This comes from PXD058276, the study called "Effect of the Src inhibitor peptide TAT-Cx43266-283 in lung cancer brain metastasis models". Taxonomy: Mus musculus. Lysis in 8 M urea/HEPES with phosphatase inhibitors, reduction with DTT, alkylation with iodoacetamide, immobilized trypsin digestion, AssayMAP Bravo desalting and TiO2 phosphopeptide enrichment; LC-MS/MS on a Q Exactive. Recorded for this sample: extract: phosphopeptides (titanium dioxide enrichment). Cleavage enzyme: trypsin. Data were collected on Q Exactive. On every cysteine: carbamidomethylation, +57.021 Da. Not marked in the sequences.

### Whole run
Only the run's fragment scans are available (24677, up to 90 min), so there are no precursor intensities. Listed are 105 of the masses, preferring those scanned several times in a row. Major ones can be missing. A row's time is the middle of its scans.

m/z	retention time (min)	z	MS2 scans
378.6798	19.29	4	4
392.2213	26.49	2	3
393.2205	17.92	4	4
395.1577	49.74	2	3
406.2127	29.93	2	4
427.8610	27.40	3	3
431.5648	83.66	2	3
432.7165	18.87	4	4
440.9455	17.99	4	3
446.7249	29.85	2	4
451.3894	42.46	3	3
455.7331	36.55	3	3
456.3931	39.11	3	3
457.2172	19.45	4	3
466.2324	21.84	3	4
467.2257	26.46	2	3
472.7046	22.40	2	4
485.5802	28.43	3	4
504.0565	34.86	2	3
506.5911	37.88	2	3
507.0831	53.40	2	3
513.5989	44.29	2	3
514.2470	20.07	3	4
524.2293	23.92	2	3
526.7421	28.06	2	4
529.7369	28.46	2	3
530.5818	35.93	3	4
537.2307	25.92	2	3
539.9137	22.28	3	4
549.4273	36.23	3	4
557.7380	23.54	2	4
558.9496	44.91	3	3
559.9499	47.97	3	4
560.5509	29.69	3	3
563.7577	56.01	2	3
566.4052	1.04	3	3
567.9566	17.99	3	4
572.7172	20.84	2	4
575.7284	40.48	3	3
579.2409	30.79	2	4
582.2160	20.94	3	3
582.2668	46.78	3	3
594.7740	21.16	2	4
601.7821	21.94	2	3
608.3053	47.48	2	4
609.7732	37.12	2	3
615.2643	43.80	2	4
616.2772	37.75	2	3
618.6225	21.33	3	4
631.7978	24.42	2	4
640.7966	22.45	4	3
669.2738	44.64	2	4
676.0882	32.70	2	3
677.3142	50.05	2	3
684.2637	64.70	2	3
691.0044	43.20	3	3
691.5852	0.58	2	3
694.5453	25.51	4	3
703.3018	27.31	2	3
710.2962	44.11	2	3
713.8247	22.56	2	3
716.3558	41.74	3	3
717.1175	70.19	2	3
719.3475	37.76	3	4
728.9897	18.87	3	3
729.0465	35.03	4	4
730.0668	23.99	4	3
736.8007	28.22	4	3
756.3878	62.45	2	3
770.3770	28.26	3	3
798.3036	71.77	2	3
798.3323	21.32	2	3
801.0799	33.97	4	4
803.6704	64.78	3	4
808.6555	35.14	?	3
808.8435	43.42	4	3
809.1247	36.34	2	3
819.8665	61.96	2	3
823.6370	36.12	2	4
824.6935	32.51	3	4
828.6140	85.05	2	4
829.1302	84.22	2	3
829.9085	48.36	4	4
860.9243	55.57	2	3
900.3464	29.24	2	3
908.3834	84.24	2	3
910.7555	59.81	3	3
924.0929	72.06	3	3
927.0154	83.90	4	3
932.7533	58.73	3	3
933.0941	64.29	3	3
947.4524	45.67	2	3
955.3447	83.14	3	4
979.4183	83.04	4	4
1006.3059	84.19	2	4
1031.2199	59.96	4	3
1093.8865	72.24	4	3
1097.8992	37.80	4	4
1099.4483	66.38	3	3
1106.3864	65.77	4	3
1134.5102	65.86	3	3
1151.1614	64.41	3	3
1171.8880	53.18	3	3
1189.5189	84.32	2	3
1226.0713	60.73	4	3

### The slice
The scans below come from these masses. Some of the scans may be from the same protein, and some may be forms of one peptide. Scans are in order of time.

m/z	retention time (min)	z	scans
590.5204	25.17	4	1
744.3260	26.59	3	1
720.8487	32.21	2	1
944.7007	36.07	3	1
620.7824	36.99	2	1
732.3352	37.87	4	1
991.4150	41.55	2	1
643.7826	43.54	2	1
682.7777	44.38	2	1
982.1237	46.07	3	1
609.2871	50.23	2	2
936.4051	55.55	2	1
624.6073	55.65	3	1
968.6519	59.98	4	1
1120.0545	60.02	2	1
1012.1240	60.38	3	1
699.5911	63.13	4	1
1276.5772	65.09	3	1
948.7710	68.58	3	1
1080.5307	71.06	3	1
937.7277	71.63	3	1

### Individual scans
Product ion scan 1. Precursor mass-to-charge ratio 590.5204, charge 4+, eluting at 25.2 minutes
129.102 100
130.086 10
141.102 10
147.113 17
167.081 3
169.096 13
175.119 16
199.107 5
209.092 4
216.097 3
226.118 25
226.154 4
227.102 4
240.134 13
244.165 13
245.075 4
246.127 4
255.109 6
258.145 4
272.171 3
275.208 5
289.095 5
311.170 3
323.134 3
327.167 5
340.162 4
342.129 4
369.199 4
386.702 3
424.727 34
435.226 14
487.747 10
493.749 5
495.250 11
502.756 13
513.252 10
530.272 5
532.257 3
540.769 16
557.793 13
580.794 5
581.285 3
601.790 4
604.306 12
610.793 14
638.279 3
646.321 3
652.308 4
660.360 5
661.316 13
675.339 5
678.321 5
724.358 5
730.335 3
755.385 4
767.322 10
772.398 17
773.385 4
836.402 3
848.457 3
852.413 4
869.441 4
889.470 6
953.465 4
Hits:
#1 KLCQPQNATTDSS(ph)PPREHGR | 0.70
#2 KLCQPQNATTDS(ph)SPPREHGR | 0.15
The fragments leave the site open.
Peaks accounted for (best match):
175.119: y1
340.162: internal PQN
369.199: y3
424.727: y7^2+
435.226: b7^2+
502.756: y9-98^2+
513.252: b4-17
530.272: b4
610.793: y11-98^2+
661.316: y12-98^2+
755.385: b6
848.457: y7
852.413: b7-17
869.441: b7

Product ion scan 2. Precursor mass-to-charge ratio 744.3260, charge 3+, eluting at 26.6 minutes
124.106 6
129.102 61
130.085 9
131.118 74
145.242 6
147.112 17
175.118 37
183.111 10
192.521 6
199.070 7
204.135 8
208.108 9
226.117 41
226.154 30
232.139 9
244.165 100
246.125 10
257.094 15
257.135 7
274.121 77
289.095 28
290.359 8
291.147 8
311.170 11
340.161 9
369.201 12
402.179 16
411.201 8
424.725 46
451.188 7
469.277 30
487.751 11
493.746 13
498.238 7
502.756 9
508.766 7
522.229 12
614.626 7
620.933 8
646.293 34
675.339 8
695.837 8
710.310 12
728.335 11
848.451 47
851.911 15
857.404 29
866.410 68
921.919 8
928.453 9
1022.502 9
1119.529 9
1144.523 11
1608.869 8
Hits:
#1 LCQPQNATTDSS(ph)PPREHGR | 0.85
#2 LCQPQNATTDS(ph)SPPREHGR | 0.10
The fragments leave the site open.
Peaks accounted for (best match):
175.118: y1
232.139: y2
246.125: a2
274.121: b2
340.161: internal PQN
369.201: y3
402.179: b3
424.725: y7^2+
498.238: y4
502.756: y9-98^2+
710.310: y12^2+
848.451: y7
866.410: y16-98^2+
1119.529: y10-98

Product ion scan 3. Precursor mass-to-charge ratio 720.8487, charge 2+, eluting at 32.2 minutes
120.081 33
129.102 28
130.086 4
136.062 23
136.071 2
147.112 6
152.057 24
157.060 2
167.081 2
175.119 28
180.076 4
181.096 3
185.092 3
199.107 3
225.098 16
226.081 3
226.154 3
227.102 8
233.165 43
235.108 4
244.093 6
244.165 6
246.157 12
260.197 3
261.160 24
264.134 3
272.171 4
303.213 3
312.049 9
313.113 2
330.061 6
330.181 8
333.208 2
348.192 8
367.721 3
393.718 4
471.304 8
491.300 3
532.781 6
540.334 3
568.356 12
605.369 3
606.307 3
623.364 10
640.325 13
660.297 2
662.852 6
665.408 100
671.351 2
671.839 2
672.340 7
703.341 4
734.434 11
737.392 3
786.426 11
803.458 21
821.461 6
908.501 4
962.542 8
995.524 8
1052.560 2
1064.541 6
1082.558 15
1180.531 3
Hits:
#1 LFSSSSS(ph)PPPAKR | 0.98
Peaks accounted for:
120.081: immonium F
175.119: y1
233.165: a2
235.108: internal FS
261.160: b2
303.213: y2
330.181: b3-18
333.208: y6^2+
348.192: b3
367.721: y7-98^2+
471.304: y4
491.300: internal PPPAK
568.356: y5
665.408: y6
734.434: y7-98
821.461: y8-98
908.501: y9-98
995.524: y10-98
1082.558: y11-98
1180.531: y11

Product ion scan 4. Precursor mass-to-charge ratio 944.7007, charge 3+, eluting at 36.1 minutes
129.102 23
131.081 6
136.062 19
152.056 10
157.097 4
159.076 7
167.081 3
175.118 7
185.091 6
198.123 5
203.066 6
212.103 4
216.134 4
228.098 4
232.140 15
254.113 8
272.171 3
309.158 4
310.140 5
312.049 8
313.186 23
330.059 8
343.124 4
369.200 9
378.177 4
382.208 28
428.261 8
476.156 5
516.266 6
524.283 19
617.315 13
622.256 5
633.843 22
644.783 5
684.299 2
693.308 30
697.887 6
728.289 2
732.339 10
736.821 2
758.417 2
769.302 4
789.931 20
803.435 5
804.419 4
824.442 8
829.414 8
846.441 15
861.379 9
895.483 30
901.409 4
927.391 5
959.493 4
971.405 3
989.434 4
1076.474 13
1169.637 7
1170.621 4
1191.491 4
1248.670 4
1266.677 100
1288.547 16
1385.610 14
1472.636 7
Hits:
#1 GTSDSSSGNVS(ph)EGDSPPDSQEDTFHGR | 0.45
#2 GTS(ph)DSSSGNVSEGDSPPDSQEDTFHGR | 0.15
#3 GTSDSSS(ph)GNVSEGDSPPDSQEDTFHGR | 0.15
#4 GTSDSS(ph)SGNVSEGDSPPDSQEDTFHGR | 0.15
The fragments leave the site open.
Peaks accounted for (best match):
131.081: a2
159.076: b2
175.118: y1
228.098: b3-18
232.140: y2
309.158: y5^2+
310.140: internal PPD
343.124: b4-18
369.200: y3
516.266: y4
617.315: y5
644.783: y11^2+
684.299: y12-18^2+
693.308: y12^2+
732.339: y6
736.821: y13^2+
861.379: y7
971.405: y18-98^2+
989.434: y8
1076.474: y9
1191.491: y10
1288.547: y11
1385.610: y12
1472.636: y13

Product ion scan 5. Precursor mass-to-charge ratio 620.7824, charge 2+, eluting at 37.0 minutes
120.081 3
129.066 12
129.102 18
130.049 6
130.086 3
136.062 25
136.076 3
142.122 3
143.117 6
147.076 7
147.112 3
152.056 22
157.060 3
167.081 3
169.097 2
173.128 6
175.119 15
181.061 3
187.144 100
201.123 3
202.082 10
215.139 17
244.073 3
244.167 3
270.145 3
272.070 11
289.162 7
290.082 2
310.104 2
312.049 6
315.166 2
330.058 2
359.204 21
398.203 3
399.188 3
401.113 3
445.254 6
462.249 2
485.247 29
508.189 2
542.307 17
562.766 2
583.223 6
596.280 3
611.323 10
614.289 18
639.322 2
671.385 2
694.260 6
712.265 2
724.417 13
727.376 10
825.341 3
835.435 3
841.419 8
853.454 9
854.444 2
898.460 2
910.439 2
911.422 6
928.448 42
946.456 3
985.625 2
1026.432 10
Hits:
#1 TISNLEGS(ph)PSR | 0.98
Peaks accounted for:
173.128: internal IS-28
175.119: y1
187.144: a2
201.123: internal IS
202.082: internal SN
215.139: b2
315.166: internal ISN
359.204: y3
398.203: b4-18
399.188: b4-17
485.247: y5-98
508.189: y4-18
583.223: y5
614.289: y6-98
694.260: y6-18
712.265: y6
727.376: y7-98
825.341: y7
841.419: y8-98
928.448: y9-98
1026.432: y9

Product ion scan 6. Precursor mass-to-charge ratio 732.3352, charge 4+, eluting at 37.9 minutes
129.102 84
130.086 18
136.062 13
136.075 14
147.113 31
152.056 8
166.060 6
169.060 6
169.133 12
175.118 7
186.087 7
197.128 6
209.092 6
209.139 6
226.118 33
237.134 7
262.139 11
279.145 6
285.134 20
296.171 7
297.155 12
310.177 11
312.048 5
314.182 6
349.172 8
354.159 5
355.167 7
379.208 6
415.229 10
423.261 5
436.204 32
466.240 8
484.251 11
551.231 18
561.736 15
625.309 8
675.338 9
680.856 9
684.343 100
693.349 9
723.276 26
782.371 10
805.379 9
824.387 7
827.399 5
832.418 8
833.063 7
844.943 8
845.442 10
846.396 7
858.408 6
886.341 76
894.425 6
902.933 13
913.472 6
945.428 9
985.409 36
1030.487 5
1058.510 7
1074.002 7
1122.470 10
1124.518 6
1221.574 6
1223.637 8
Hits:
#1 ANKTS(ph)PTSGEGTRPGGIIHVYGDDSSDK | 0.95
Peaks accounted for:
129.102: y1-18
130.086: y1-17
136.075: immonium Y
147.113: y1
169.060: b2-17
186.087: b2
209.139: internal HV-28
237.134: internal HV
262.139: y2
296.171: b3-18
297.155: b3-17
314.182: b3
349.172: y3
415.229: b4
436.204: y4
484.251: b5-98
551.231: y5
561.736: y10^2+
625.309: y18^3+
723.276: y7
782.371: y23^3+
846.396: b17^2+
886.341: y8
894.425: b18-17^2+
902.933: b18^2+
985.409: y9
1030.487: y20^2+
1074.002: y21^2+
1122.470: y10
1124.518: y22^2+

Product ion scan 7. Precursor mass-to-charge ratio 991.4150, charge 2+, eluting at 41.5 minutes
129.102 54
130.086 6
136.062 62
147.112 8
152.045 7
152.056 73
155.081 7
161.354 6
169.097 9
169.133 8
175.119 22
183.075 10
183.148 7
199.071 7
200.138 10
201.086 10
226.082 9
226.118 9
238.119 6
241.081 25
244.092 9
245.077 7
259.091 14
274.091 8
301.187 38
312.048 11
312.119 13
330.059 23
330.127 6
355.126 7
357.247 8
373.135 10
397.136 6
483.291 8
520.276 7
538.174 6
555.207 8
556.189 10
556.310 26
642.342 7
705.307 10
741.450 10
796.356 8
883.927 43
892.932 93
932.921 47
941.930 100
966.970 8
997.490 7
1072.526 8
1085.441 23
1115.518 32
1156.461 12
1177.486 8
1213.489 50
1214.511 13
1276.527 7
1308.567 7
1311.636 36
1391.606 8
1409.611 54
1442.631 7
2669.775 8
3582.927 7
Hits:
#1 EAEENPVGACESQGS(ph)PLK | 0.95
Peaks accounted for:
129.102: y1-18
130.086: y1-17
147.112: y1
183.075: b2-18
201.086: b2
312.119: b3-18
330.127: b3
355.126: internal EEN-18
357.247: y3
373.135: internal EEN
483.291: y5-98
555.207: b5-18
556.189: b5-17
705.307: y13^2+
796.356: y7
1085.441: y9
1115.518: y11-98
1156.461: y10
1213.489: y11
1311.636: y13-98
1391.606: y13-18
1409.611: y13

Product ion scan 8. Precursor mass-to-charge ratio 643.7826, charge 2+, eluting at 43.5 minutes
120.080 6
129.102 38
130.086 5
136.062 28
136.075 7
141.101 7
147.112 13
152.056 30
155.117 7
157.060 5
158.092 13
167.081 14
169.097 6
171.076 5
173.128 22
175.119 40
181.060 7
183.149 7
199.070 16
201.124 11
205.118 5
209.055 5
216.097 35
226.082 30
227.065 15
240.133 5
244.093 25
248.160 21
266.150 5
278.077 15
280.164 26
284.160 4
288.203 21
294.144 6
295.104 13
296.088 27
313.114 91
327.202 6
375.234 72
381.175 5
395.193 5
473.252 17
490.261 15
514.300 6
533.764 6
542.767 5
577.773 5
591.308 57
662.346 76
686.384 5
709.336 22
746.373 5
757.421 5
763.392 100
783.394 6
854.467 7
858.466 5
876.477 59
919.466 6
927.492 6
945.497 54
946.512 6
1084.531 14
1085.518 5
Hits:
#1 NES(ph)LTATDSLR | 0.99
Peaks accounted for:
158.092: y1-17
173.128: internal SL-28
175.119: y1
201.124: internal SL
216.097: a2
226.082: b2-18
227.065: b2-17
244.093: b2
288.203: y2
313.114: b3-98
375.234: y3
473.252: y9-98^2+
490.261: y4
591.308: y5
662.346: y6
746.373: y7-17
763.392: y7
858.466: y8-18
876.477: y8
945.497: y9-98

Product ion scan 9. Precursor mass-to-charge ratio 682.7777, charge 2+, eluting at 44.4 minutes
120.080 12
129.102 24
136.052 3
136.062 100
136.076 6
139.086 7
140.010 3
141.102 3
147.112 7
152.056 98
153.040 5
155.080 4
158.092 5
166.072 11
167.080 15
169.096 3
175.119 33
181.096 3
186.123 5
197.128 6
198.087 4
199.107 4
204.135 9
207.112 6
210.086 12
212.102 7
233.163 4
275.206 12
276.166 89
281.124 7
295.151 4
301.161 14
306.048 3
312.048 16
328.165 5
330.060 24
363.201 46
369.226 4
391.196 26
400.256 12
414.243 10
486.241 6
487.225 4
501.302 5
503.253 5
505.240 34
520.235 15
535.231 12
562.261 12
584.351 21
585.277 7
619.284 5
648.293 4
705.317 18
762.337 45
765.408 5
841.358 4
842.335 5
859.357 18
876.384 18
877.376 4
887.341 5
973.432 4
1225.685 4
Hits:
#1 (pyro)-QLS(ph)PNGGQEDTR | 0.99
Peaks accounted for:
158.092: y1-17
175.119: y1
197.128: a2
207.112: b2-18
276.166: y2
391.196: y3
487.225: y9^2+
505.240: b5-98
520.235: y4
562.261: b6-98
619.284: b7-98
648.293: y5
705.317: y6
762.337: y7
859.357: y8-17
876.384: y8
973.432: y9

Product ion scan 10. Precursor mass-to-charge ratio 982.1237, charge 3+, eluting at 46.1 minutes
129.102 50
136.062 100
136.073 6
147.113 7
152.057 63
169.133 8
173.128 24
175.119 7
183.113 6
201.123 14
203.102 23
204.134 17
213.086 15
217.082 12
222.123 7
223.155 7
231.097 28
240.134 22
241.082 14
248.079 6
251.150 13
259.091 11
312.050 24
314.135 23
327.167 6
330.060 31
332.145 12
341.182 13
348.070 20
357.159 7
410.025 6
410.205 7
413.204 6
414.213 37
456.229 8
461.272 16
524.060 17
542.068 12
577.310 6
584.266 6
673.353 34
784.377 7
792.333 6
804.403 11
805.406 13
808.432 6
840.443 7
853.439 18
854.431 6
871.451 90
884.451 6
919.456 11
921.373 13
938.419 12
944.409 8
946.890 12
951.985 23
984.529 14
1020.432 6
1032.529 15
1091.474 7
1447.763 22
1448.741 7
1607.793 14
Hits:
#1 (pyro)-QKSTS(ph)SSLCPVVCPTAGHIPTPDKEGK | 0.25
#2 (pyro)-QKSTSS(ph)SLCPVVCPTAGHIPTPDKEGK | 0.25
#3 (pyro)-QKSTSSS(ph)LCPVVCPTAGHIPTPDKEGK | 0.25
#4 (pyro)-QKST(ph)SSSLCPVVCPTAGHIPTPDKEGK | 0.20
The fragments leave the site open.
Peaks accounted for (best match):
129.102: y1-18
147.113: y1
204.134: y2
222.123: b2-18
240.134: b2
314.135: internal TPD
327.167: b3
341.182: internal PDK
357.159: internal CPV
410.205: b4-18
456.229: internal CPVV
461.272: y4
577.310: internal PTAGHI
584.266: b6-98
673.353: y6
784.377: b8-98
804.403: y15^2+
853.439: y8-18
854.431: y8-17
871.451: y8
944.409: b9-98
951.985: y18^2+
984.529: y9
1447.763: y14
1607.793: y15

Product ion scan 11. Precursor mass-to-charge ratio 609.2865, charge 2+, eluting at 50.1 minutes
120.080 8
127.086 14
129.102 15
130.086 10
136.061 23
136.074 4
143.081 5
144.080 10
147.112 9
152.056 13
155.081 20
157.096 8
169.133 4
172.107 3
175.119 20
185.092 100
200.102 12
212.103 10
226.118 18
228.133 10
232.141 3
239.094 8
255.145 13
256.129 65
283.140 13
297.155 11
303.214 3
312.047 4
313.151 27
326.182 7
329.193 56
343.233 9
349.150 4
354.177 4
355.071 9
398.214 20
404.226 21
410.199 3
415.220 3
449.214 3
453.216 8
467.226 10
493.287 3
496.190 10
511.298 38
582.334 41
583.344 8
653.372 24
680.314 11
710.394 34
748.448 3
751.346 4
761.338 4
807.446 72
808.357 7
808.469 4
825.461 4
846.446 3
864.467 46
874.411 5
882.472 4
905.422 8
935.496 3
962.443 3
Hits:
#1 (ac)-AAAGPGAALS(ph)PGR | 0.99
Peaks accounted for:
127.086: internal GP-28
143.081: internal AA
155.081: internal GP
157.096: a2
175.119: y1
185.092: b2
200.102: internal AAG
212.103: internal GPG
226.118: internal AGP
228.133: a3
232.141: y2
256.129: b3
283.140: internal AGPG
297.155: internal AAGP
313.151: b4
329.193: y3
398.214: y4-98
404.226: y9-98^2+
410.199: b5
449.214: b6-18
453.216: y9^2+
467.226: b6
496.190: y4
511.298: y5-98
582.334: y6-98
653.372: y7-98
680.314: y6
710.394: y8-98
751.346: y7
807.446: y9-98
864.467: y10-98
905.422: y9
935.496: y11-98
962.443: y10

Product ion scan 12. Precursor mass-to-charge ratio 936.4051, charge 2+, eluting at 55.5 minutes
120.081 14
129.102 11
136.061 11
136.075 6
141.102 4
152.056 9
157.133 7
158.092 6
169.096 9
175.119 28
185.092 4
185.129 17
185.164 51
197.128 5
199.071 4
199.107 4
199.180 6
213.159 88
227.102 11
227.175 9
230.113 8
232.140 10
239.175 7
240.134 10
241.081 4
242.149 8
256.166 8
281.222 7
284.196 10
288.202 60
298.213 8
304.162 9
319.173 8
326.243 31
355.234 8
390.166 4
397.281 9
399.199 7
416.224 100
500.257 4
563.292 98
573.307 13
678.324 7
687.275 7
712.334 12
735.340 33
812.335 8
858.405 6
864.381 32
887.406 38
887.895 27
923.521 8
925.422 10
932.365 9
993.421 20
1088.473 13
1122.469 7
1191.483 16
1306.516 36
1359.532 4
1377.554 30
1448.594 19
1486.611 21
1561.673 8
Hits:
#1 VLLAADS(ph)EEEGDFPSGR | 0.99
Peaks accounted for:
120.081: immonium F
157.133: internal LA-28
158.092: y1-17
175.119: y1
185.092: internal PS
185.129: internal LA
185.164: a2
199.180: internal LL-28
213.159: b2
227.175: internal LL
232.140: y2
256.166: internal LAA
298.213: internal LLA
319.173: y3
326.243: b3
397.281: b4
399.199: y4-17
416.224: y4
563.292: y5
678.324: y6
735.340: y7
864.381: y8
993.421: y9
1122.469: y10
1191.483: y11-98
1306.516: y12-98
1377.554: y13-98
1448.594: y14-98
1561.673: y15-98

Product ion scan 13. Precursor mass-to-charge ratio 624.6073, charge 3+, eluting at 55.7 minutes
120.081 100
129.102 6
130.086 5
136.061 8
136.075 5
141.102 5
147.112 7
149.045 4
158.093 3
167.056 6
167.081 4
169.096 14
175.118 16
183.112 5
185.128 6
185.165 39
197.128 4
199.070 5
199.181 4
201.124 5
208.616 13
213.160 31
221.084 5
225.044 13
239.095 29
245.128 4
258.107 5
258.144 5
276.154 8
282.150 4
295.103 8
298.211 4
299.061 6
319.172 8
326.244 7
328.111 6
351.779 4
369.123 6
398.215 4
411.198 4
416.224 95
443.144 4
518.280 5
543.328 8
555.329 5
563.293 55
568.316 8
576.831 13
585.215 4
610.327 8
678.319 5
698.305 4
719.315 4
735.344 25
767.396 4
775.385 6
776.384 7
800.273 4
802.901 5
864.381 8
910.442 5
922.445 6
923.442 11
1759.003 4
Same neutral mass as scan 12, at another charge and at about the same time. The peaks in common include that scan's b3, y1, y3, y4, y5, y6, y7 and y8.
Hits:
#1 VLLAADS(ph)EEEGDFPSGR | 0.99
Peaks accounted for:
120.081: immonium F
158.093: y1-17
175.118: y1
185.128: internal LA
185.165: a2
208.616: y4^2+
213.160: b2
245.128: internal FP
258.107: internal AAD
282.150: y5^2+
298.211: internal LLA
319.172: y3
326.244: b3
398.215: y4-18
416.224: y4
563.293: y5
678.319: y6
735.344: y7
864.381: y8
910.442: b9-98

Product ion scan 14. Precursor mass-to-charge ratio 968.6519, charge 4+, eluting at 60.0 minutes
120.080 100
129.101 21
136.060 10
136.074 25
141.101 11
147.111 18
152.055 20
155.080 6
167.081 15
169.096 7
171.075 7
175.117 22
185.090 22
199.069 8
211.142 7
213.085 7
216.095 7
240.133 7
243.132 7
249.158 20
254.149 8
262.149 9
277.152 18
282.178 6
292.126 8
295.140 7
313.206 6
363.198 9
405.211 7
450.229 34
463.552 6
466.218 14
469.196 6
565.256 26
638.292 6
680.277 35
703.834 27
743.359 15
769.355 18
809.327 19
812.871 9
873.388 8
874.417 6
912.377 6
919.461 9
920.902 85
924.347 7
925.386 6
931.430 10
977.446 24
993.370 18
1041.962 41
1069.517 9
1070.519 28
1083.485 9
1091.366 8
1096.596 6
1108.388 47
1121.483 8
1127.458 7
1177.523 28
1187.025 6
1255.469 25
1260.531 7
Hits:
#1 RREPGGYDSSSTLMSSELETTSFFDS(ph)DEDDSTSR | 0.95
Peaks accounted for:
120.080: immonium F
136.074: immonium Y
155.080: internal PG
175.117: y1
243.132: internal EL
262.149: y2
295.140: internal FF
313.206: b2
363.198: y3
450.229: y4
466.218: b8^2+
565.256: y5
638.292: b12-18^2+
680.277: y6
703.834: b13^2+
769.355: b14^2+
809.327: y7
812.871: b15^2+
912.377: b17-17^2+
920.902: b17^2+
924.347: y8
931.430: b8
977.446: b18^2+
993.370: y9-98
1041.962: b19^2+
1083.485: b20-18^2+
1091.366: y9
1108.388: y10-98
1177.523: b22-18^2+
1255.469: y11-98

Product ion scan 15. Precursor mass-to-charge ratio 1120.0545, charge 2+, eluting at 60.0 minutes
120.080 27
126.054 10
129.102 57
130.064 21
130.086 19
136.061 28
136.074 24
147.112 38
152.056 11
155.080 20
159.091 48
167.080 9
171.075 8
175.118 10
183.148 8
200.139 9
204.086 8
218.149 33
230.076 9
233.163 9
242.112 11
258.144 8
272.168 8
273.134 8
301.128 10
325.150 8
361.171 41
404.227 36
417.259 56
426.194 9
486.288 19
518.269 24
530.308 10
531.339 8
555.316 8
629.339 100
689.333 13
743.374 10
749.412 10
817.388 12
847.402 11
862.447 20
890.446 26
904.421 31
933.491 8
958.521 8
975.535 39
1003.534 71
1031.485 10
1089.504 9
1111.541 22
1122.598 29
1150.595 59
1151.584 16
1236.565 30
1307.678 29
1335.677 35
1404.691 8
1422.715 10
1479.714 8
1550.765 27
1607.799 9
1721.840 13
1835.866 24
Hits:
#1 LFRPDNFIFGQSGAGNNWAK | 0.99
Peaks accounted for:
120.080: immonium F
129.102: y1-18
130.086: y1-17
147.112: y1
159.091: immonium W
200.139: y2-18
218.149: y2
230.076: internal DN
233.163: a2
273.134: internal NW-28
301.128: internal NW
404.227: y3
417.259: b3
518.269: y4
629.339: b5
689.333: y6
743.374: b6
817.388: y8
862.447: a7
890.446: b7
904.421: y9
975.535: a8
1003.534: b8
1089.504: y11
1111.541: parent-17^2+
1122.598: a9
1150.595: b9
1236.565: y12
1307.678: a11
1335.677: b11
1404.691: b12-18
1422.715: b12
1479.714: b13
1550.765: b14
1607.799: b15
1721.840: b16
1835.866: b17

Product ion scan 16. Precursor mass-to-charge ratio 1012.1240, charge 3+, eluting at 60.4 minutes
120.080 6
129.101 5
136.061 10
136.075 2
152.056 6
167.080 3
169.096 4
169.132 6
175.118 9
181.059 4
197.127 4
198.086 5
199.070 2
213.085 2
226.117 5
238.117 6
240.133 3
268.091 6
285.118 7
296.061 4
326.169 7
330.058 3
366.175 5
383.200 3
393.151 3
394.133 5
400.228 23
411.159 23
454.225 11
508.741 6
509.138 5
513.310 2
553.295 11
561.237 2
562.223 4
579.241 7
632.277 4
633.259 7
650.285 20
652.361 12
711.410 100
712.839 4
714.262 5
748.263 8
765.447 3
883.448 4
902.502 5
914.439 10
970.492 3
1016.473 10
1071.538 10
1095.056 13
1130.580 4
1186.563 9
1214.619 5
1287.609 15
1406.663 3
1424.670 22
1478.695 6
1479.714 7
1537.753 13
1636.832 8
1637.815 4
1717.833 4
Hits:
#1 S(ph)QSGS(ph)PAAPVEQVVIHTDTSGDPTLPQR | 0.80
#2 SQS(ph)GS(ph)PAAPVEQVVIHTDTSGDPTLPQR | 0.15
The fragments leave the site open.
Peaks accounted for (best match):
169.096: internal PA
169.132: internal PV-28
175.118: y1
197.127: internal PV
198.086: b2-98
213.085: internal DP
226.117: internal PQ
240.133: internal PAA
285.118: b3-98
296.061: b2
326.169: internal PVE
383.200: y3-17
400.228: y3
454.225: internal PVEQ
509.138: b5-98
513.310: y4
553.295: internal PVEQV
652.361: internal PVEQVV
711.410: y6
712.839: y13^2+
748.263: b8-98
970.492: y9
1071.538: y10
1095.056: y20^2+
1130.580: y21^2+
1186.563: y11
1214.619: y23^2+
1287.609: y12
1406.663: y13-18
1424.670: y13
1537.753: y14
1636.832: y15

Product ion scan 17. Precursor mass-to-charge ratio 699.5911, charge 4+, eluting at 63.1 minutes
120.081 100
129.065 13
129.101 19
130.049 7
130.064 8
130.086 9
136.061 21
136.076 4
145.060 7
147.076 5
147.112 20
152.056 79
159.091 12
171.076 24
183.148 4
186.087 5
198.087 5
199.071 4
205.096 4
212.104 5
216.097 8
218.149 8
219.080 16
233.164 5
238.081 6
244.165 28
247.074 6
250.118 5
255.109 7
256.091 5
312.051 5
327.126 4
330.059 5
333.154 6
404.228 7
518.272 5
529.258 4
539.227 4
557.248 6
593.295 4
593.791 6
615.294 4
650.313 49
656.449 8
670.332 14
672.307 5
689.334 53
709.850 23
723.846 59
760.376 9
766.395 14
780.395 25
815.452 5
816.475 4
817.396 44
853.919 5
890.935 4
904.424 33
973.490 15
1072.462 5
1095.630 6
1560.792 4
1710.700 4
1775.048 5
Relative to scan 15, the neutral mass is about 556.24 Da heavier. Recurring here: that scan's y1, y2, y3, y4, y6 and y9. Shifted by that mass: scan 15's b3 to 973.490 (b9 here).
Hits:
#1 SGAFGHLFRPDNFIFGQSGAGNNWAK | 0.99
Peaks accounted for:
120.081: immonium F
129.065: internal GA
129.101: y1-18
130.086: y1-17
145.060: b2
147.112: y1
159.091: immonium W
186.087: internal GQ
198.087: b3-18
205.096: internal FG
216.097: b3
218.149: y2
327.126: internal PDN
333.154: internal FGQ
404.228: y3
518.272: y4
557.248: b6
593.295: b11^2+
615.294: y5-17
650.313: b12^2+
670.332: b7
672.307: y6-17
689.334: y6
723.846: b13^2+
760.376: y7
780.395: b14^2+
817.396: b8
853.919: b15^2+
904.424: y9
973.490: b9

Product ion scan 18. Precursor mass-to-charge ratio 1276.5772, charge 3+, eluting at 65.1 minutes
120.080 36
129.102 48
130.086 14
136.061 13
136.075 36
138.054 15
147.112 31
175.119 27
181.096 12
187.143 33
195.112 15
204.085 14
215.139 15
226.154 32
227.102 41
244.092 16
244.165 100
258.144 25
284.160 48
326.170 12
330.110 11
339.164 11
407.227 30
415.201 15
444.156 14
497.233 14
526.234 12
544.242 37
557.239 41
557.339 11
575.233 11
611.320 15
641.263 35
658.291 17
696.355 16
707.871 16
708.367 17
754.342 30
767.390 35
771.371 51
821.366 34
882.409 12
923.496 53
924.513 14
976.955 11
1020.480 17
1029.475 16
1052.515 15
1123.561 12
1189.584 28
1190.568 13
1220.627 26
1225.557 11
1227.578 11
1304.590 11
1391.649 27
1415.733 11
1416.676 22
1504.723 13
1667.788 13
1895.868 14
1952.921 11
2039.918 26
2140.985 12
Hits:
#1 TLS(ph)MENIQSLNAAYATSGPMYLSDHEGVASTTYPK | 0.90
Peaks accounted for:
129.102: y1-18
130.086: y1-17
136.075: immonium Y
147.112: y1
187.143: a2
215.139: b2
226.154: y2-18
244.092: internal EN
244.165: y2
258.144: internal VAS
284.160: b3-98
407.227: y3
415.201: b4-98
544.242: b5-98
658.291: b6-98
696.355: y6
767.390: y7
771.371: b7-98
976.955: y18^2+
1020.480: y19^2+
1052.515: y10
1189.584: y11
1391.649: y13
1504.723: y14
1667.788: y15
1895.868: y17
1952.921: y18
2039.918: y19
2140.985: y20

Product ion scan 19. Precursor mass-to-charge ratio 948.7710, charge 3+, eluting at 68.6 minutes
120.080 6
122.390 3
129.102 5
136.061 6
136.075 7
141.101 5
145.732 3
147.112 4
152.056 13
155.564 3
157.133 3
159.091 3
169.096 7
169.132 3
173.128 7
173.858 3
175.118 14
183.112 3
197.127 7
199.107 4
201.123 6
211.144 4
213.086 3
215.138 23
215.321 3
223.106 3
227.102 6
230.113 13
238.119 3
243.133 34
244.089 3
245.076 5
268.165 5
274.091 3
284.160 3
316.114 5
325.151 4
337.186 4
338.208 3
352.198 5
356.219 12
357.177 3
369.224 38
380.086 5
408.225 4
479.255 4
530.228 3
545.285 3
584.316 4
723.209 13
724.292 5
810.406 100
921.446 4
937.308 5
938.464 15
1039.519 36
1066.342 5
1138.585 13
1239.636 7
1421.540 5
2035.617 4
Hits:
#1 EIIPDS(ph)PMDVDEALTVTQPESQPPR | 0.99
Peaks accounted for:
173.128: internal TV-28
175.118: y1
183.112: internal TV-18
199.107: internal PE-28
201.123: internal TV
211.144: internal IP
213.086: internal PD
215.138: a2
227.102: internal PE
230.113: internal TQ
243.133: b2
245.076: internal DE
316.114: internal DEA
338.208: b3-18
352.198: y3-17
356.219: b3
357.177: y6^2+
369.224: y3
380.086: internal PDS(ph)
584.316: y5
723.209: internal PDS(ph)PMD
810.406: y7
921.446: y8-17
938.464: y8
1039.519: y9
1138.585: y10
1239.636: y11
1421.540: b12

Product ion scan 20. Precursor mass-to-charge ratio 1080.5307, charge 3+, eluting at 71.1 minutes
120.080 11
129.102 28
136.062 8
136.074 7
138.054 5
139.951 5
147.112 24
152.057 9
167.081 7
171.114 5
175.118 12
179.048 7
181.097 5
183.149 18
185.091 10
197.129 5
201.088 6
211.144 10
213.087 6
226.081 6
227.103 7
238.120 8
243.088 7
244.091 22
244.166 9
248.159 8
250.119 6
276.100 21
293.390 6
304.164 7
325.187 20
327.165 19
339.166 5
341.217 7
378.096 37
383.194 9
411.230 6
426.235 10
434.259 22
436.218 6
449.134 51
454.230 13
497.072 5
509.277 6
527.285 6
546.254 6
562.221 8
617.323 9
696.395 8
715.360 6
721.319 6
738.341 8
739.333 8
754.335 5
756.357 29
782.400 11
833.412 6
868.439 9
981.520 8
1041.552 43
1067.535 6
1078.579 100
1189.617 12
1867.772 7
Hits:
#1 S(ph)NTPTSSVPSAAVTPLNESLQPLGDYVSVTK | 0.30
#2 SNT(ph)PTSSVPSAAVTPLNESLQPLGDYVSVTK | 0.15
#3 SNTPTSS(ph)VPSAAVTPLNESLQPLGDYVSVTK | 0.15
#4 SNTPTS(ph)SVPSAAVTPLNESLQPLGDYVSVTK | 0.05
The fragments leave the site open.
Peaks accounted for (best match):
129.102: y1-18
136.074: immonium Y
147.112: y1
248.159: y2
325.187: internal PLN
327.165: internal PSAA
383.194: internal PLGD
426.235: internal TPLN
434.259: y4
454.230: internal PLNE
527.285: internal PSAAVT
546.254: internal PLGDY
696.395: y6
756.357: b8-98
868.439: y8
981.520: y9
1078.579: y10
1189.617: y11-17

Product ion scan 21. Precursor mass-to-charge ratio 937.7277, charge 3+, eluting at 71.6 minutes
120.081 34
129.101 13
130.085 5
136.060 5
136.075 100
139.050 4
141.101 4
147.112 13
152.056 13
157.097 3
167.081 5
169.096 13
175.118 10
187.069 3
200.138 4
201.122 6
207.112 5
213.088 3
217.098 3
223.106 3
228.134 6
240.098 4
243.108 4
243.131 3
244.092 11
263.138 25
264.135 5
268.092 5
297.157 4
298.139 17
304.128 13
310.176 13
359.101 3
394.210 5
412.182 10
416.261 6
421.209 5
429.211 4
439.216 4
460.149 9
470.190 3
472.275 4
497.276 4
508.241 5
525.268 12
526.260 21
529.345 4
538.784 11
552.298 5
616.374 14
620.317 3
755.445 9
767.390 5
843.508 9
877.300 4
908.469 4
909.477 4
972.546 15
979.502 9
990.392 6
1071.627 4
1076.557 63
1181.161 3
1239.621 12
Hits:
#1 S(ph)CETSSQDLSFSYYPAENLIEYK | 0.50
#2 SCETSS(ph)QDLSFSYYPAENLIEYK | 0.20
#3 SCETS(ph)SQDLSFSYYPAENLIEYK | 0.15
#4 SCET(ph)SSQDLSFSYYPAENLIEYK | 0.05
The fragments leave the site open.
Peaks accounted for (best match):
120.081: immonium F
129.101: y1-18
130.085: y1-17
136.075: immonium Y
141.101: internal PA-28
147.112: y1
169.096: internal PA
200.138: internal NL-28
201.122: internal LS
228.134: internal NL
243.131: internal IE
244.092: internal QD
298.139: internal PAE
310.176: y2
359.101: b3-98
412.182: internal PAEN
421.209: y3-18
439.216: y3
460.149: b4-98
525.268: internal PAENL
538.784: y9^2+
552.298: y4
620.317: y10^2+
877.300: b8-98
908.469: y7
909.477: y7 isotope
979.502: y8
1076.557: y9
1239.621: y10

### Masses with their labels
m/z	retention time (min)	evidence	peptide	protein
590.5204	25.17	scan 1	KLCQPQNATTDSS(ph)PPREHGR (site uncertain)	Ell
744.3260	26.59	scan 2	LCQPQNATTDSS(ph)PPREHGR (site uncertain)	Ell
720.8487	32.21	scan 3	LFSSSSS(ph)PPPAKR	Mapk8ip3
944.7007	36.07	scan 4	GTSDSSSGNVS(ph)EGDSPPDSQEDTFHGR (site uncertain)	Phf10
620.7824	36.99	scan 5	TISNLEGS(ph)PSR	Erc2
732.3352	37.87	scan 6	ANKTS(ph)PTSGEGTRPGGIIHVYGDDSSDK	Mapk8ip3
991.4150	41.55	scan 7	EAEENPVGACESQGS(ph)PLK	Sh3pxd2a
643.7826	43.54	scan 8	NES(ph)LTATDSLR	Sh3pxd2a
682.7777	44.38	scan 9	(pyro)-QLS(ph)PNGGQEDTR	Mapk8ip3
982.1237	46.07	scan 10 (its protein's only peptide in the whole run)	(pyro)-QKSTS(ph)SSLCPVVCPTAGHIPTPDKEGK (site uncertain)	Rab3il1 (rests on one peptide)
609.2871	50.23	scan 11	(ac)-AAAGPGAALS(ph)PGR	Phf10
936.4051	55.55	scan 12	VLLAADS(ph)EEEGDFPSGR	Mdc1
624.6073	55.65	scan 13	VLLAADS(ph)EEEGDFPSGR	Mdc1
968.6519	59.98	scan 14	RREPGGYDSSSTLMSSELETTSFFDS(ph)DEDDSTSR	Dvl3
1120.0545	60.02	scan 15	LFRPDNFIFGQSGAGNNWAK	Tubb3
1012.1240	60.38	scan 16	S(ph)QSGS(ph)PAAPVEQVVIHTDTSGDPTLPQR (site uncertain)	Mdc1
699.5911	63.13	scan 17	SGAFGHLFRPDNFIFGQSGAGNNWAK	Tubb3
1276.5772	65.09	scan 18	TLS(ph)MENIQSLNAAYATSGPMYLSDHEGVASTTYPK	Erc2
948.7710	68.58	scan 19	EIIPDS(ph)PMDVDEALTVTQPESQPPR	Mdc1
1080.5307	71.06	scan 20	S(ph)NTPTSSVPSAAVTPLNESLQPLGDYVSVTK (only a guess)	Mapk8ip3, if the peptide is right
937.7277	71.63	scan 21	S(ph)CETSSQDLSFSYYPAENLIEYK (site uncertain)	Phf10

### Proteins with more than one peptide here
- Scans 1 and 2: 2 peptides of RNA polymerase II elongation factor ELL (Ell, O08856). These scans cover residues 288-307 of its 602 residues.
- Scans 3, 6 and 9: 3 peptides of C-Jun-amino-terminal kinase-interacting protein 3 (Mapk8ip3, Q9ESN9). These scans cover residues 580-592, 675-686 and 1188-1215 of its 1337 residues. Scan 20 may belong here too.
- Scans 4, 11 and 21: 3 peptides of PHD finger protein 10 (Phf10, K4DI61). These scans cover residues 2-14, 55-77 and 316-342 of its 497 residues.
- Scans 5 and 18: 2 peptides of ERC protein 2 (Erc2, Q6PH08). These scans cover residues 7-17 and 43-77 of its 957 residues.
- Scans 7 and 8: 2 peptides of SH3 and PX domain-containing protein 2A (Sh3pxd2a, O89032). These scans cover residues 532-549 and 991-1001 of its 1124 residues.
- Scans 12, 13, 16 and 19: 3 peptides of Mediator of DNA damage checkpoint protein 1 (Mdc1, Q5PSV9). These scans cover residues 162-178, 456-480 and 591-618 of its 1707 residues.
- Scans 15 and 17: 2 peptides of Tubulin beta-3 chain (Tubb3, Q9ERD7). These scans cover residues 78-103 of its 450 residues.